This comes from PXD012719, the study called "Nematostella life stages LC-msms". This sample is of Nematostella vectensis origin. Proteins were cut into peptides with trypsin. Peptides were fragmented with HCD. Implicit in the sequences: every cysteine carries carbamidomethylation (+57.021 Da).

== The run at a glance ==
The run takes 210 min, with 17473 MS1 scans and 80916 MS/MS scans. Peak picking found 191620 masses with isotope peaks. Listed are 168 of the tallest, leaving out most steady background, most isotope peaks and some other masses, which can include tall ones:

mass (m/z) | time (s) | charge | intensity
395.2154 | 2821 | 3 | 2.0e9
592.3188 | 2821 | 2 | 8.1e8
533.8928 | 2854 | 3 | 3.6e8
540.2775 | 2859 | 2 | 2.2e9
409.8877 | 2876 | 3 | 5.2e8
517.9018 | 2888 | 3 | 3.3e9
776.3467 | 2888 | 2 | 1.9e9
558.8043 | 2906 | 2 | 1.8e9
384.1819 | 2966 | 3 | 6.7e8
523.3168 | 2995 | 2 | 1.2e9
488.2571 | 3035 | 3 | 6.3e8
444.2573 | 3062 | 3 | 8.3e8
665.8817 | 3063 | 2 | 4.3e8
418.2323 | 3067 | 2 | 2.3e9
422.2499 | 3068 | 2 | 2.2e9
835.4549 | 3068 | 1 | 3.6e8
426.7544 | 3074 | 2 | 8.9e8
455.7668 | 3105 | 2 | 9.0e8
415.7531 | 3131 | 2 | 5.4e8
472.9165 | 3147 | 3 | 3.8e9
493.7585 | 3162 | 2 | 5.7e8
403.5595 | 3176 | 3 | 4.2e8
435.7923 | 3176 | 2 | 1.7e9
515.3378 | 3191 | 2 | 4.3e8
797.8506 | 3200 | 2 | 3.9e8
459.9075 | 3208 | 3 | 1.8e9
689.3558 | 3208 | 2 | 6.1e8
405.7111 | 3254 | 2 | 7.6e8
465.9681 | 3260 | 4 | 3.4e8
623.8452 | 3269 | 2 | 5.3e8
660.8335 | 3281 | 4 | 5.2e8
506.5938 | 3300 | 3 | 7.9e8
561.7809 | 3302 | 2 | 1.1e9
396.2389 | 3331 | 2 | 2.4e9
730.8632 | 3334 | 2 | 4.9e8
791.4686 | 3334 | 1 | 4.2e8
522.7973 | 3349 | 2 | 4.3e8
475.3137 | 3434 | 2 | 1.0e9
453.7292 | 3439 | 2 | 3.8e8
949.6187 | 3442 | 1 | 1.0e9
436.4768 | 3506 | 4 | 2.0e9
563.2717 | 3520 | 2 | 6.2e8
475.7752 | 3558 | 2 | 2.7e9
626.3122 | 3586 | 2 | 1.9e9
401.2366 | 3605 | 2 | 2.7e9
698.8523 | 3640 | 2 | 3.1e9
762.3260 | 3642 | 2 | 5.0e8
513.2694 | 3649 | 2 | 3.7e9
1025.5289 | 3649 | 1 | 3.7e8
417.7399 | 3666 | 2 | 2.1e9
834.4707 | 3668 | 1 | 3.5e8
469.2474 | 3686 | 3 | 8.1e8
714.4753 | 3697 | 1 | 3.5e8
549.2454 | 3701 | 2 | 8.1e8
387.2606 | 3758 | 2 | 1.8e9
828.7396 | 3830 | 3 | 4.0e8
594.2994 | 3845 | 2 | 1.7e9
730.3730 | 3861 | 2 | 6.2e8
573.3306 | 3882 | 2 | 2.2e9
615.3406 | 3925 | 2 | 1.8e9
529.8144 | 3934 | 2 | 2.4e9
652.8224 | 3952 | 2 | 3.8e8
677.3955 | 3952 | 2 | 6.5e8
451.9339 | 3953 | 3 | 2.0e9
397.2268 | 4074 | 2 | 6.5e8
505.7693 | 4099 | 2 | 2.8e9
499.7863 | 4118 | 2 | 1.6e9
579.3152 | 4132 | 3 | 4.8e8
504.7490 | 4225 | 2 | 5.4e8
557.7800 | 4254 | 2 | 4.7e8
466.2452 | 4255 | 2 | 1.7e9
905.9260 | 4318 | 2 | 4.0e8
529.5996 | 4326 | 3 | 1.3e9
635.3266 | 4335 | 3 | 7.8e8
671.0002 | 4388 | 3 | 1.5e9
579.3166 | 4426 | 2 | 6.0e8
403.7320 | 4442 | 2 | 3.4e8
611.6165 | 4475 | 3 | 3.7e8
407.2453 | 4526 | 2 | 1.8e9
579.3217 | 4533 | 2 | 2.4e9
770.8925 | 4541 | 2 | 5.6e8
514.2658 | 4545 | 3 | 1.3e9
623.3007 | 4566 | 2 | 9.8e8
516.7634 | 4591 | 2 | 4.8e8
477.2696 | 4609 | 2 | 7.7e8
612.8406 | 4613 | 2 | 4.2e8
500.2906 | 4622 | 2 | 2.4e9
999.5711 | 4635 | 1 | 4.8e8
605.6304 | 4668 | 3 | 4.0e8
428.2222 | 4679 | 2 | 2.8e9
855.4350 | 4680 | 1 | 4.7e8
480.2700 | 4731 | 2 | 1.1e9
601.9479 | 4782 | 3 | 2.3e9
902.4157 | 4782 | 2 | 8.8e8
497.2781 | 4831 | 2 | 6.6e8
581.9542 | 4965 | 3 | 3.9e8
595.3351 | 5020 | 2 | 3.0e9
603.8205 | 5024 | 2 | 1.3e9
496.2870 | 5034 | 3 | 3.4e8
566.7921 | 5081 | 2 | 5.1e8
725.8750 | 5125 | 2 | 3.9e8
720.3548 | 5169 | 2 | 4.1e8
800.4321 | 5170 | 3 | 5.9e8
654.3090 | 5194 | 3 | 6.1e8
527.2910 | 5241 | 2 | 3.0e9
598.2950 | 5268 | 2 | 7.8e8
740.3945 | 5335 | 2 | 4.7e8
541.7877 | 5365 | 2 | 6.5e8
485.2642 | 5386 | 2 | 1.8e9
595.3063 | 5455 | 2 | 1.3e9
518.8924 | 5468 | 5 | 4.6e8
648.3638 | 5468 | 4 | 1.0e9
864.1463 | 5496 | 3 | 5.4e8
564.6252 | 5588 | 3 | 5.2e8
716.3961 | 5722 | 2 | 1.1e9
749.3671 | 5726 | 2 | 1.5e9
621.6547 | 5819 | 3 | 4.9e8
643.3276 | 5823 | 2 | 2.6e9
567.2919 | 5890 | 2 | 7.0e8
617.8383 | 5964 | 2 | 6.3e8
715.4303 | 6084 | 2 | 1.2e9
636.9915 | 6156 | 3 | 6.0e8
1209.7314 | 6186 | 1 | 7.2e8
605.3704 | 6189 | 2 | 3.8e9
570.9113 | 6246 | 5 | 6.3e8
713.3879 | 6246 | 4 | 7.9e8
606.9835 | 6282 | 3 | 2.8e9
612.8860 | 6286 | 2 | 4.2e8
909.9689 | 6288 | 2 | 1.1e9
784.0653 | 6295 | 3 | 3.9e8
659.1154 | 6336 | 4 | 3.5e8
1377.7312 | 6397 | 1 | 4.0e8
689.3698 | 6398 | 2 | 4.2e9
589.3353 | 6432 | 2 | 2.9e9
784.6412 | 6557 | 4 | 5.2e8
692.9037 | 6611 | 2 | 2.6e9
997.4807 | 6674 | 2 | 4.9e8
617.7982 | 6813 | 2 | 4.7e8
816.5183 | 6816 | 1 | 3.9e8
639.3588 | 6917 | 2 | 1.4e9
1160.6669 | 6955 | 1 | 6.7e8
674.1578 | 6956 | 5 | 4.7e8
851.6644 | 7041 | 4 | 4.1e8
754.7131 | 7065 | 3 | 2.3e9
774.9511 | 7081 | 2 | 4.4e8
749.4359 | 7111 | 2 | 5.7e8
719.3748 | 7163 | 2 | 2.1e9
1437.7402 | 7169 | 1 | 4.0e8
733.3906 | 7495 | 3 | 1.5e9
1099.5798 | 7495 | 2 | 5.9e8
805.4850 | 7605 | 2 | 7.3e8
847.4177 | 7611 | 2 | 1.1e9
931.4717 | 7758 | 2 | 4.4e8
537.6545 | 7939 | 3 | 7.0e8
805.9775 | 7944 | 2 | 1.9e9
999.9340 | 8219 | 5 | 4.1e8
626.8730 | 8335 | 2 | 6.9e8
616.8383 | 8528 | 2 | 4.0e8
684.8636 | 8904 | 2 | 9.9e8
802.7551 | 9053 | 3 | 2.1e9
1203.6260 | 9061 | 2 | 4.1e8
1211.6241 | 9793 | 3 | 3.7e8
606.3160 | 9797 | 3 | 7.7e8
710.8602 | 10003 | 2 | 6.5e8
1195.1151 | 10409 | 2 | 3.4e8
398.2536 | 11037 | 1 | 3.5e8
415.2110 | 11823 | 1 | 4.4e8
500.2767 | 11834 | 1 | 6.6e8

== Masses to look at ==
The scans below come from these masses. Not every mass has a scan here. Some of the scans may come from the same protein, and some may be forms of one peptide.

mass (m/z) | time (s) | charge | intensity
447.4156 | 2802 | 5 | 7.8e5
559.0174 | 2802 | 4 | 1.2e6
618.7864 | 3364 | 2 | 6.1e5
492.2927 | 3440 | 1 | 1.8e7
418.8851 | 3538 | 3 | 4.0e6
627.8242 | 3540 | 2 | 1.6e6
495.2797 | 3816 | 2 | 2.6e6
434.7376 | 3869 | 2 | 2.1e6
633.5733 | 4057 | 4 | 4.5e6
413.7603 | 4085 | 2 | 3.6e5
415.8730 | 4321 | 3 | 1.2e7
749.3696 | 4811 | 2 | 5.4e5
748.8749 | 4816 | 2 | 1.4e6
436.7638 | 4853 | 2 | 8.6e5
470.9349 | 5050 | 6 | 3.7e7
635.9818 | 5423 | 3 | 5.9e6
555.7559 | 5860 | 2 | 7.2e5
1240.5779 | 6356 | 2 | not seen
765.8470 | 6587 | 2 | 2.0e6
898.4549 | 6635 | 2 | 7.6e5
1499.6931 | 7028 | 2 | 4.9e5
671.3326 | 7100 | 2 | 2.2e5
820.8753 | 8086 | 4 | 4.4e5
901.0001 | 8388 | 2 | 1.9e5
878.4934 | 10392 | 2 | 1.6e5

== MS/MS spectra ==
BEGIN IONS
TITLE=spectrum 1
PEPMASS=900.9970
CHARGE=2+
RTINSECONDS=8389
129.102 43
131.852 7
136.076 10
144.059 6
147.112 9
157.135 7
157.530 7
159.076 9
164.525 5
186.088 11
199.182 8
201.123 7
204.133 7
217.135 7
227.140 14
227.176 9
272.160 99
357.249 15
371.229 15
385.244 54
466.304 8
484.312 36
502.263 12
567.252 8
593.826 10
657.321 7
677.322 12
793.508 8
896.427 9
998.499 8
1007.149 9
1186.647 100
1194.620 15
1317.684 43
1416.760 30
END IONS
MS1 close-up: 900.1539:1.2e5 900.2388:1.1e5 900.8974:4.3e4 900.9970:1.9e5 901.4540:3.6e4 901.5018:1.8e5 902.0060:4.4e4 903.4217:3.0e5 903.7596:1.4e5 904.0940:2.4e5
Top hit: SALIVMPVSLITNWEK
Match confidence: 90%
Annotation:
129.102 y1-H2O
147.112 y1
159.076 b2
199.182 internal-LI-CO
201.123 internal-SL
227.176 internal-LI
272.160 b3
357.249 a4
385.244 b4
466.304 b5-H2O
484.312 b5
593.826 y10 2+
677.322 y5
1186.647 y10
1317.684 y11
1416.760 y12

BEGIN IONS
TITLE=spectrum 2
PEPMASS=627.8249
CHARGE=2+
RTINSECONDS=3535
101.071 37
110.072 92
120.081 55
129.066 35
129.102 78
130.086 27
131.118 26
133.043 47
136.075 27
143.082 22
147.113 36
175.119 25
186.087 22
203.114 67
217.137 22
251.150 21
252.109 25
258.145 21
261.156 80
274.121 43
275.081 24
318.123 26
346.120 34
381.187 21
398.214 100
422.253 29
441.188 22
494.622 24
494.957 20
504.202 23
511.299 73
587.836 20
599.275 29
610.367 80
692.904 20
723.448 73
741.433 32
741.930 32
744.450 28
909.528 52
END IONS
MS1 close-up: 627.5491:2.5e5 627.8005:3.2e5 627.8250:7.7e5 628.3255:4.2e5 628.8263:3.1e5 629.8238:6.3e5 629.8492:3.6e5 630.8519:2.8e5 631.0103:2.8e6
Top hit: AGGCWLVIHNK
Match confidence: 99%
Annotation:
101.071 a2
110.072 immonium H
129.066 b2
129.102 y1-H2O
130.086 y1-NH3
133.043 immonium C(cam)
147.113 y1
186.087 b3
251.150 internal-IH
252.109 internal-HN
261.156 y2
275.081 internal-GGC
318.123 a4
346.120 b4
381.187 y3-NH3
398.214 y3
511.299 y4
610.367 y5
723.448 y6
909.528 y7

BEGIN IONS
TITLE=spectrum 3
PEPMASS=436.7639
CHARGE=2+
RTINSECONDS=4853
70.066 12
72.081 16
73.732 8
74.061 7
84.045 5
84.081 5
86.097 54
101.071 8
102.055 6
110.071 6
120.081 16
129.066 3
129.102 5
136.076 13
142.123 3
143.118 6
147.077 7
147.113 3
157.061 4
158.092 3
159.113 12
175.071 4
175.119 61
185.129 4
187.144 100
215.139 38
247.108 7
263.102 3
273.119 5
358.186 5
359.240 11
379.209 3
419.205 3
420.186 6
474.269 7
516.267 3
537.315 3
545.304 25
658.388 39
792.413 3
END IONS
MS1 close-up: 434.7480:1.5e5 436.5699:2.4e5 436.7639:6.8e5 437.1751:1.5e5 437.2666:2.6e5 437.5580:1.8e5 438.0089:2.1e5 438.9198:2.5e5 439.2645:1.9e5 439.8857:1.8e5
Top hit: TLLADLAR
Match confidence: 99%
Annotation:
74.061 a1
86.097 immonium L/I
158.092 y1-NH3
175.119 y1
185.129 internal-LA
187.144 a2
215.139 b2
359.240 y3
474.269 y4
545.304 y5
658.388 y6

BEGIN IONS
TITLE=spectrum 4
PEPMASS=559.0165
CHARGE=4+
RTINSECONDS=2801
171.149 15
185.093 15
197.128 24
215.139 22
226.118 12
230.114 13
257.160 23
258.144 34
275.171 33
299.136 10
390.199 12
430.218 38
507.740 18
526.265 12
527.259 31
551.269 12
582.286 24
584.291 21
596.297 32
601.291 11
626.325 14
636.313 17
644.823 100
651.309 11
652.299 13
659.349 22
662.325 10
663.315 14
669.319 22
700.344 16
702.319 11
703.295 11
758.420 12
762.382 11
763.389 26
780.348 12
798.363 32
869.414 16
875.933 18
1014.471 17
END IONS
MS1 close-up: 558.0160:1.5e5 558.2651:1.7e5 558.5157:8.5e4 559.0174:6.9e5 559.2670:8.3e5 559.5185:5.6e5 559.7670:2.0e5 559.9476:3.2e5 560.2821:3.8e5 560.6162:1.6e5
Top hit: ELNKDSEEPSNNIHVHDQK
Match confidence: 90%
Annotation:
185.093 internal-PS
215.139 a2
257.160 y2-H2O
258.144 y2-NH3
275.171 y2
299.136 internal-PSN
390.199 y3
430.218 y11 3+
526.265 internal-PSNNI
527.259 y4
582.286 b5-H2O
596.297 y10 2+
626.325 y5
636.313 y11-NH3 2+
644.823 y11 2+
669.319 b6-H2O
700.344 y12-H2O 2+
763.389 y6
798.363 b7-H2O

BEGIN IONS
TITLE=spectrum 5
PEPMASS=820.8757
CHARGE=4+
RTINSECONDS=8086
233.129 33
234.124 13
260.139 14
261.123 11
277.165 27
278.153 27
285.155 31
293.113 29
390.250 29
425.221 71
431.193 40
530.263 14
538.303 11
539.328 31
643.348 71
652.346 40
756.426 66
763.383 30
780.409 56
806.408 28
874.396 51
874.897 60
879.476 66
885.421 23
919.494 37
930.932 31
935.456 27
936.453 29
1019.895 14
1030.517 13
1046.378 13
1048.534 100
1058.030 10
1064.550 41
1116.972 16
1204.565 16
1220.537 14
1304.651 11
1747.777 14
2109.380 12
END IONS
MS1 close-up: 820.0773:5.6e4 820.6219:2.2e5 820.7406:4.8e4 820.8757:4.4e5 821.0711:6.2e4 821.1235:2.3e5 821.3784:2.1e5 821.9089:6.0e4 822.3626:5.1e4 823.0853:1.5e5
Top hit: IPAFDVLYEPYSEACGENCGQVQNIFMK via the M+1 peak
Match confidence: 80%
Not ruled out: IPAFDVLYEPYSEACGEN[Deamidated]CGQVQNIFMK 10%
Deamidation and a 13C precursor both add about 1 Da.
Annotation for the first candidate:
261.123 y2-NH3
278.153 y2
285.155 internal-GQV
293.113 internal-YE
425.221 y3
431.193 internal-PAFD
530.263 internal-PAFDV
538.303 y4
643.348 b6
652.346 y5
756.426 b7
763.383 y6-NH3
780.409 y6
879.476 y7
919.494 b8
1030.517 b9-H2O
1048.534 b9
1064.550 y9

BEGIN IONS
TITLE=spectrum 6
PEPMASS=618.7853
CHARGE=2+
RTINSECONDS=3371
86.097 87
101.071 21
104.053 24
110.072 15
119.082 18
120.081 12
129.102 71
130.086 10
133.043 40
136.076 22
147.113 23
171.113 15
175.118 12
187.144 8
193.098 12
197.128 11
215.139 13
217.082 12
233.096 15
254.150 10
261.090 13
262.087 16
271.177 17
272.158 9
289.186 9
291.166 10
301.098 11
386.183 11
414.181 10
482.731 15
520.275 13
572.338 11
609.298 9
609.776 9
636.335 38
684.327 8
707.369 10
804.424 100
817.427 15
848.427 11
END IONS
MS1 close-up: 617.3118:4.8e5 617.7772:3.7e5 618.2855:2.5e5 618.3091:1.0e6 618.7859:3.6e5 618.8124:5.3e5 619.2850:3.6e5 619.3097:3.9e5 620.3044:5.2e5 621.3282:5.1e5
Top hit: MEQAMEELQK
Match confidence: 90%
Annotation:
86.097 immonium L/I
101.071 immonium Q
104.053 immonium M
129.102 y1-H2O
130.086 y1-NH3
147.113 y1
233.096 a2
261.090 b2
609.776 parent-H2O 2+
848.427 y7

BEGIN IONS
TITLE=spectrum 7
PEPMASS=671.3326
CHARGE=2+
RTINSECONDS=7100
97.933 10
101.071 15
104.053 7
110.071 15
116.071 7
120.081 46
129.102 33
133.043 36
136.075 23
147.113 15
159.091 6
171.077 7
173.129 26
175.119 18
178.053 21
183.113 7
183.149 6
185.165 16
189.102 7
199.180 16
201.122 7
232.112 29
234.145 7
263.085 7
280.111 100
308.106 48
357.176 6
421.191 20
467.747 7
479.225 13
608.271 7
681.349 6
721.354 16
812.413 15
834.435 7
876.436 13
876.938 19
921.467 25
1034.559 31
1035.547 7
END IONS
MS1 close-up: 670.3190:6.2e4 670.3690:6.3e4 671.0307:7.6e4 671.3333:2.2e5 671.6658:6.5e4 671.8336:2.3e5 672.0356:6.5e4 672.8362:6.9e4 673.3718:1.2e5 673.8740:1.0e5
Top hit: CFLSLIENMSK
Match confidence: 99%
Annotation:
104.053 immonium M
120.081 immonium F
129.102 y1-H2O
133.043 a1
147.113 y1
173.129 internal-LS-CO
183.113 internal-LS-H2O
201.122 internal-LS
234.145 y2
280.111 a2
308.106 b2
357.176 internal-IEN
421.191 b3
479.225 y4
608.271 y5
721.354 y6
834.435 y7
921.467 y8
1034.559 y9

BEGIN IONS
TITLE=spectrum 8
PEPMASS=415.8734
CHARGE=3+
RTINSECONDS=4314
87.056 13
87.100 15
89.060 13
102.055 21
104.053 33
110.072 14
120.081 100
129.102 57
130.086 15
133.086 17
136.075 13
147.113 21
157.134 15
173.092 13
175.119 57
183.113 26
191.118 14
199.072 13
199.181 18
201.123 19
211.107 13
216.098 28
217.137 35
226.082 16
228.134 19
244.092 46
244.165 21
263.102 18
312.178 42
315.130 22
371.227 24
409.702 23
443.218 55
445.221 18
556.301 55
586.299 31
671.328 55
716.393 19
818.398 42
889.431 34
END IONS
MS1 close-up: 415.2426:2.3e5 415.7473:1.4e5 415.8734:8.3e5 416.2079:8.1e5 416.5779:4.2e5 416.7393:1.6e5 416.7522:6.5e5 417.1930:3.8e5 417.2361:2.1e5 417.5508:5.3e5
Top hit: ENLDNQKAGEK
Match confidence: 40%
Annotation:
87.056 immonium N
102.055 a1
129.102 y1-H2O
130.086 y1-NH3
147.113 y1
216.098 a2
226.082 b2-H2O
244.092 b2
445.221 y8 2+
889.431 y8

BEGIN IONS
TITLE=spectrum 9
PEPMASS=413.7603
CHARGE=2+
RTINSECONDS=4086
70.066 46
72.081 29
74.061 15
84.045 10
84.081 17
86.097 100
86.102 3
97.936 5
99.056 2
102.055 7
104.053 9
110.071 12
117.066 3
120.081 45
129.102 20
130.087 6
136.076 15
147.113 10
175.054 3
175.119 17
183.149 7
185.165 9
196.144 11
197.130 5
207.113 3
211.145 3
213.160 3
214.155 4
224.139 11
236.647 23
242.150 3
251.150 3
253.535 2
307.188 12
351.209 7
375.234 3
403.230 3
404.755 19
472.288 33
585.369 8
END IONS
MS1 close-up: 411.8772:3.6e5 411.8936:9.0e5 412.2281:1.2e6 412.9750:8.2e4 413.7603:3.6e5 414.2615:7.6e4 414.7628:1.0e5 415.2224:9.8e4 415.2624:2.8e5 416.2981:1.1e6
Top hit: QLLPLSR
Match confidence: 55%
Annotation:
70.066 immonium P
84.045 immonium Q-NH3
86.097 immonium L/I
175.119 y1
183.149 internal-LP-CO
211.145 internal-LP
214.155 a2
224.139 b2-H2O
236.647 y4 2+
242.150 b2
375.234 y3
404.755 parent-H2O 2+
472.288 y4
585.369 y5

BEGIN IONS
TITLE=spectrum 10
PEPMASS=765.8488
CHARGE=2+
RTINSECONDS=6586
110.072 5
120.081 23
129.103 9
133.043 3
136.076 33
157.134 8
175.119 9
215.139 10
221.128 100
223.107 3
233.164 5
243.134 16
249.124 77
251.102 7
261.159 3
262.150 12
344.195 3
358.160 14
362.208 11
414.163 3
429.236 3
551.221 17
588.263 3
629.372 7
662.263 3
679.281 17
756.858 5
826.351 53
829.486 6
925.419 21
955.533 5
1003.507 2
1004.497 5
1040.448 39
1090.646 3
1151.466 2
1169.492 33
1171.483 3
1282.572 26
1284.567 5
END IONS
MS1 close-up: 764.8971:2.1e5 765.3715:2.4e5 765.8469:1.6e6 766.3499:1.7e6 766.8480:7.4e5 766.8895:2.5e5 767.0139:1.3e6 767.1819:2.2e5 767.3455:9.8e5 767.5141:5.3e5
Top hit: TFLEDVFQCESR
Match confidence: 99%
Annotation:
120.081 immonium F
133.043 immonium C(cam)
175.119 y1
215.139 internal-LE-CO
221.128 a2
233.164 internal-FL-CO
243.134 internal-LE
249.124 b2
261.159 internal-FL
262.150 y2
344.195 b3-H2O
358.160 internal-LED
362.208 b3
551.221 y4
588.263 b5-H2O
662.263 y5-NH3
679.281 y5
826.351 y6
925.419 y7
1040.448 y8
1169.492 y9
1282.572 y10

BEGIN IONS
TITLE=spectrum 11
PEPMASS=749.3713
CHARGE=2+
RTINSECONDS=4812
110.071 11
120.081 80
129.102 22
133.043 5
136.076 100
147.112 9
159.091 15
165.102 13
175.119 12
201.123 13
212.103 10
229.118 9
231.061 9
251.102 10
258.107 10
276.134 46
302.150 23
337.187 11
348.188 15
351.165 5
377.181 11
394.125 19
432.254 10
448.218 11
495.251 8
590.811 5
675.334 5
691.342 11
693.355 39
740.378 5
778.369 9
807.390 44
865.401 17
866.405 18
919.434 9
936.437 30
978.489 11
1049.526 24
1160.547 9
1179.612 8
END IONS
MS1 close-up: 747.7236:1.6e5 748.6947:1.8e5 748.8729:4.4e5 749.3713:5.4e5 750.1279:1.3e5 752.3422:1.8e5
Top hit: ATFQIENPTFNSK via the M+1 peak
Match confidence: 99%
Annotation:
120.081 immonium F
129.102 y1-H2O
147.112 y1
212.103 internal-NP
276.134 internal-FQ
302.150 b3-H2O
348.188 y3
377.181 internal-TFQ
448.218 b4
495.251 y4
675.334 y6-H2O
693.355 y6
807.390 y7
936.437 y8
1049.526 y9
1160.547 y10-NH3

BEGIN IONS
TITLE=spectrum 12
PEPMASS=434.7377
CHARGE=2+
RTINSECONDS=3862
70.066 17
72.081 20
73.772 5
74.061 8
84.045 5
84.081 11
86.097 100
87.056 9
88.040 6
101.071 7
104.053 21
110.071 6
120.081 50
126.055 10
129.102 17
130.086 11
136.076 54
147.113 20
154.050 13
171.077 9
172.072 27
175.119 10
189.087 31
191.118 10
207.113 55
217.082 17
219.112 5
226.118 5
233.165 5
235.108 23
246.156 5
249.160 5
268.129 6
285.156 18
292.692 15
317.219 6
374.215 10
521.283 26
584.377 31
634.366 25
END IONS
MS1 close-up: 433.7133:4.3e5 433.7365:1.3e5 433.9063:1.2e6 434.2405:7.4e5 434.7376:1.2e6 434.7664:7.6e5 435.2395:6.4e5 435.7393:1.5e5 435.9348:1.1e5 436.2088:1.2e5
Top hit: AYLFQAR
Match confidence: 80%
Annotation:
84.045 immonium Q-NH3
86.097 immonium L/I
101.071 immonium Q
120.081 immonium F
136.076 immonium Y
175.119 y1
207.113 a2
235.108 b2
246.156 y2
374.215 y3
521.283 y4
634.366 y5

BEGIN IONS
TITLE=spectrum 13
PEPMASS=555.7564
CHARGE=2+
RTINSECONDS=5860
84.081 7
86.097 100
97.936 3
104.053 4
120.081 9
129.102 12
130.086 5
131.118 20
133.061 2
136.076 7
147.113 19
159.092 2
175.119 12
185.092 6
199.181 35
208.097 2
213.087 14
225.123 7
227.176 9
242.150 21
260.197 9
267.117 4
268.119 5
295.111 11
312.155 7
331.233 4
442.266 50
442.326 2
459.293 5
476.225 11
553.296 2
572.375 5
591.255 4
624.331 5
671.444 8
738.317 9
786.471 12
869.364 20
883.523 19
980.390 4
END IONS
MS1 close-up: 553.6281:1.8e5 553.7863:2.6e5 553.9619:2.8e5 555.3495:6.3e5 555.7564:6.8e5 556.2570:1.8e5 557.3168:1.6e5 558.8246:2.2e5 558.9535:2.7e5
Top hit: LQMFDWDR
Match confidence: 99%
Annotation:
86.097 immonium L/I
104.053 immonium M
120.081 immonium F
159.092 immonium W
175.119 y1
225.123 b2-NH3
242.150 b2
476.225 y3
591.255 y4
738.317 y5
869.364 y6
980.390 y7-NH3

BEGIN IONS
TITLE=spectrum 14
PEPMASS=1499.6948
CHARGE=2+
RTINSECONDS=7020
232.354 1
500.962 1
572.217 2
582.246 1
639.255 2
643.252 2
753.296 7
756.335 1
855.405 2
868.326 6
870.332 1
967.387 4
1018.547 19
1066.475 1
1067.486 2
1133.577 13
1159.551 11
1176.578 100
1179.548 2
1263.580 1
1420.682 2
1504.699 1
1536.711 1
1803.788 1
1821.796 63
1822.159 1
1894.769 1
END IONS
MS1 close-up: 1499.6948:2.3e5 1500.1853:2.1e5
Top hit: no confident match

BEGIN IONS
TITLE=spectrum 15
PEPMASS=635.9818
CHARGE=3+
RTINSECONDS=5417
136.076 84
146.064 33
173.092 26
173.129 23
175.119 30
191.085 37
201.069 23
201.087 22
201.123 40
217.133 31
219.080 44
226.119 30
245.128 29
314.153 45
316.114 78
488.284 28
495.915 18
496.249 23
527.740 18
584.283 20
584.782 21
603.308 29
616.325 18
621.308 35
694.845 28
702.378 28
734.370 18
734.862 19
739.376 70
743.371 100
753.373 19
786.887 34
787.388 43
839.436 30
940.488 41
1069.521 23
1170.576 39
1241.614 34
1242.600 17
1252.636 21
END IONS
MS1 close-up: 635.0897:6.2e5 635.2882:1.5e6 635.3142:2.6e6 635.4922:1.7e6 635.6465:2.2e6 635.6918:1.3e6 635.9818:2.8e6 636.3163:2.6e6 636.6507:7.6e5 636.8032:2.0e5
Top hit: AEDIPQMDSGFIEGIKR
Match confidence: 90%
Annotation:
173.092 a2
175.119 y1
201.087 b2
316.114 b3
739.376 y13 2+
1252.636 y11

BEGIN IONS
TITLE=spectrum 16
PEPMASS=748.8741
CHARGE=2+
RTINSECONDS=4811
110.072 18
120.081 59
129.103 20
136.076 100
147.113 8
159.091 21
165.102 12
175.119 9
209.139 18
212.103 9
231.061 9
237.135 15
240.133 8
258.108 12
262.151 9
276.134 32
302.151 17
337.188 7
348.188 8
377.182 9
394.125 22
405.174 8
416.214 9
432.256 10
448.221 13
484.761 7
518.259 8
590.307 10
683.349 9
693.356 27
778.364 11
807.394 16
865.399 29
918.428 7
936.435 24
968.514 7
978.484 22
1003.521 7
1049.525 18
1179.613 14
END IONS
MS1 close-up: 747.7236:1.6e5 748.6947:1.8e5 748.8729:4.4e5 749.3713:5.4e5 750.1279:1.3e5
Top hit: ATFQIENPTFNSK
Match confidence: 99%
Annotation:
120.081 immonium F
129.103 y1-H2O
147.113 y1
302.151 b3-H2O
348.188 y3
377.182 internal-TFQ
448.221 b4
518.259 internal-FQIE
693.356 y6
807.394 y7
918.428 y8-H2O
936.435 y8
1049.525 y9

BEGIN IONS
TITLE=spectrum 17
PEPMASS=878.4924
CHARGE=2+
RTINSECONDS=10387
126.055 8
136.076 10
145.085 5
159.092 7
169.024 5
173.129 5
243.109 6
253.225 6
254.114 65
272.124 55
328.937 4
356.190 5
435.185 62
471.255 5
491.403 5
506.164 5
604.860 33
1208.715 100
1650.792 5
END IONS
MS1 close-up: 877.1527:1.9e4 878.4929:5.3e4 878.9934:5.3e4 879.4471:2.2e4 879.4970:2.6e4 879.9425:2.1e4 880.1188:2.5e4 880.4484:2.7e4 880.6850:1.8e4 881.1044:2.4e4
Top hit: [Acetyl]-TQYLPPNLLALFAPR
Match confidence: 60%
Annotation:
136.076 immonium Y
254.114 b2-H2O
272.124 b2
435.185 b3
604.860 y11 2+
1208.715 y11

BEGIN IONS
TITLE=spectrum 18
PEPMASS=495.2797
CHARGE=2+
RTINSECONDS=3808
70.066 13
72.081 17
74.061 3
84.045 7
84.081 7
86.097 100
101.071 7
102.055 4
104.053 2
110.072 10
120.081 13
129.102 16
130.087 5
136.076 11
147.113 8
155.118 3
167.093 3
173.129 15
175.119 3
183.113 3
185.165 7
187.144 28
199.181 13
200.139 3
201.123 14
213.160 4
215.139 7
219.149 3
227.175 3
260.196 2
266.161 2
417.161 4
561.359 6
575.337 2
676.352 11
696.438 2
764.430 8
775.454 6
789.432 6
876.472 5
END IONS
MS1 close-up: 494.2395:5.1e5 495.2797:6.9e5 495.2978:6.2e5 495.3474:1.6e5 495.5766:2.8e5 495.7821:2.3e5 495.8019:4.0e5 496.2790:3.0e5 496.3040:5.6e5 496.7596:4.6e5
Top hit: LSISEEAIK
Match confidence: 99%
Annotation:
84.045 immonium E-H2O
84.081 immonium K-NH3
86.097 immonium L/I
102.055 immonium E
129.102 y1-H2O
130.087 y1-NH3
147.113 y1
173.129 a2
183.113 b2-H2O
201.123 b2
260.196 y2
417.161 internal-SEEA
676.352 y6
789.432 y7
876.472 y8

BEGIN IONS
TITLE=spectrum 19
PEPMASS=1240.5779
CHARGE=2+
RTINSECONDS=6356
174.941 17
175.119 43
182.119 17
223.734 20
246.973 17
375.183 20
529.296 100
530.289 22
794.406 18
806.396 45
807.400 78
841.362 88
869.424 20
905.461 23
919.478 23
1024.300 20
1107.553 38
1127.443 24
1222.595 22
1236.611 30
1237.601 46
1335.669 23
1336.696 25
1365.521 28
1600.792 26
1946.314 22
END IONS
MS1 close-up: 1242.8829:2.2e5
Top hit: AVDEDGYEYTVESTIGGYGPVEK via the M+2 peak
Match confidence: 90%
Annotation:
529.296 y5
806.396 y8
807.400 y8 isotope
919.478 y9
1107.553 y11
1236.611 y12
1335.669 y13

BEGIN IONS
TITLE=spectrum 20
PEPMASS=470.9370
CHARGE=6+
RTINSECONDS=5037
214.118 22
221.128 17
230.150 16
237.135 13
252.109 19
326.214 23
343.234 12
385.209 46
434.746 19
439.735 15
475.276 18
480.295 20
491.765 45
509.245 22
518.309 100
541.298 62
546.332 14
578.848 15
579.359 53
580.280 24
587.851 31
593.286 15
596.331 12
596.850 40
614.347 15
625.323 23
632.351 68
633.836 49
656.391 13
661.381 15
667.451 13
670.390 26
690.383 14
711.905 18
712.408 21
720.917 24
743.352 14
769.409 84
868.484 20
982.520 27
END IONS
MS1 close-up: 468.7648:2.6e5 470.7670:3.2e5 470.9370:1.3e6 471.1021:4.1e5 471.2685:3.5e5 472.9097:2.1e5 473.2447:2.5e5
Top hit: no reliable match

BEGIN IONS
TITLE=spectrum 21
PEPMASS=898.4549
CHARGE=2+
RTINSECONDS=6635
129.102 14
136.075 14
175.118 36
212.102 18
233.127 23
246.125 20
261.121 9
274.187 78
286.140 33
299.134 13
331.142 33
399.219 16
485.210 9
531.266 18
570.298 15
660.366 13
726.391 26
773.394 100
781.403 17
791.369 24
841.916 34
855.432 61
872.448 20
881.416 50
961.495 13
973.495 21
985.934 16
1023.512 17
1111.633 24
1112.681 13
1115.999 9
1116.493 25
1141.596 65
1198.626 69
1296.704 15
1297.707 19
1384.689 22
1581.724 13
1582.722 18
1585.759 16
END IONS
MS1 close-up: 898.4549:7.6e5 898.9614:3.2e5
Top hit: LPGGSWGPATVPWTDVR
Match confidence: 90%
Annotation:
175.118 y1
212.102 internal-PGG
274.187 y2
299.134 internal-PGGS
331.142 internal-GSW
485.210 internal-PGGSW
773.394 y6
841.916 y16 2+
855.432 y7-NH3
872.448 y7
973.495 y8
1023.512 b11
1141.596 y10
1198.626 y11
1384.689 y12
1585.759 y15

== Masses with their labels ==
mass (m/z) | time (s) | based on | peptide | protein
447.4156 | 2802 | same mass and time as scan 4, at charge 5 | ELNKDSEEPSNNIHVHDQK | Ras-related protein Rab-10 (A7RMA6)
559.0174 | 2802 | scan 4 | ELNKDSEEPSNNIHVHDQK | Ras-related protein Rab-10 (A7RMA6)
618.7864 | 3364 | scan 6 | MEQAMEELQK | Dynactin subunit 1 (A7RGS4)
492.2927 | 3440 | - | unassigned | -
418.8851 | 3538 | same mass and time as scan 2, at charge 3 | AGGCWLVIHNK | Cytochrome b5 (A7S6Y9)
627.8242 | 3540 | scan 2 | AGGCWLVIHNK | Cytochrome b5 (A7S6Y9)
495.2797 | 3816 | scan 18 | LSISEEAIK | C2 domain-containing protein (A7SHC0)
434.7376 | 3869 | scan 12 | AYLFQAR (uncertain) | C2 domain-containing protein (A7SHC0), if the peptide is right
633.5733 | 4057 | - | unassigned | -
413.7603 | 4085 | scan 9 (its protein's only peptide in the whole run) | QLLPLSR (uncertain) | E3 ubiquitin-protein ligase HECTD3 (A7S172), if the peptide is right (rests on one peptide)
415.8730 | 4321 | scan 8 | ENLDNQKAGEK (only a guess) | -
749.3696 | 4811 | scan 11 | ATFQIENPTFNSK via the M+1 peak | Tetratricopeptide repeat protein 30 (A7RJI3)
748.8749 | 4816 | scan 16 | ATFQIENPTFNSK | Tetratricopeptide repeat protein 30 (A7RJI3)
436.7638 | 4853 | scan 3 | TLLADLAR | Dynactin subunit 1 (A7RGS4)
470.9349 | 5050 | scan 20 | unassigned | -
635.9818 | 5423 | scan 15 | AEDIPQMDSGFIEGIKR | C2 domain-containing protein (A7SHC0)
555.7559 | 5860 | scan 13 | LQMFDWDR | C2 domain-containing protein (A7SHC0)
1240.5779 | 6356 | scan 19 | AVDEDGYEYTVESTIGGYGPVEK via the M+2 peak | C2 domain-containing protein (A7SHC0)
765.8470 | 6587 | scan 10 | TFLEDVFQCESR | C2 domain-containing protein (A7SHC0)
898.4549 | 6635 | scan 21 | LPGGSWGPATVPWTDVR | C2 domain-containing protein (A7SHC0)
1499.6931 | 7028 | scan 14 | unassigned | -
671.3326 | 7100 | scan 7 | CFLSLIENMSK | Tetratricopeptide repeat protein 30 (A7RJI3)
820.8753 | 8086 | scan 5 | IPAFDVLYEPYSEACGENCGQVQNIFMK via the M+1 peak (uncertain) | C2 domain-containing protein (A7SHC0)
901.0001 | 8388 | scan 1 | SALIVMPVSLITNWEK | DNA excision repair protein ERCC-6-like (A7SAF5)
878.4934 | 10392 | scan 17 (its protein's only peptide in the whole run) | [Acetyl]-TQYLPPNLLALFAPR (uncertain) | U1 small nuclear ribonucleoprotein 70 kDa (A7SHB5), if the peptide is right (rests on one peptide)

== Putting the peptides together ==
- Scans 3 and 6: 2 peptides of Dynactin subunit 1 (NEMVEDRAFT_v1g81224, A7RGS4). These scans cover residues 921-930 and 967-974 of its 1107 residues.
- Scans 5, 10, 13, 15, 18, 19 and 21: 7 peptides of C2 domain-containing protein (NEMVEDRAFT_v1g50268, A7SHC0). These scans cover residues 184-200, 257-264, 534-542, 594-621, 736-764 and 793-815 of its 1189 residues. Scan 12 may belong here too.
- Scans 7, 11 and 16: 2 peptides of Tetratricopeptide repeat protein 30 (NEMVEDRAFT_v1g159517, A7RJI3). These scans cover residues 98-110 and 575-585 of its 647 residues.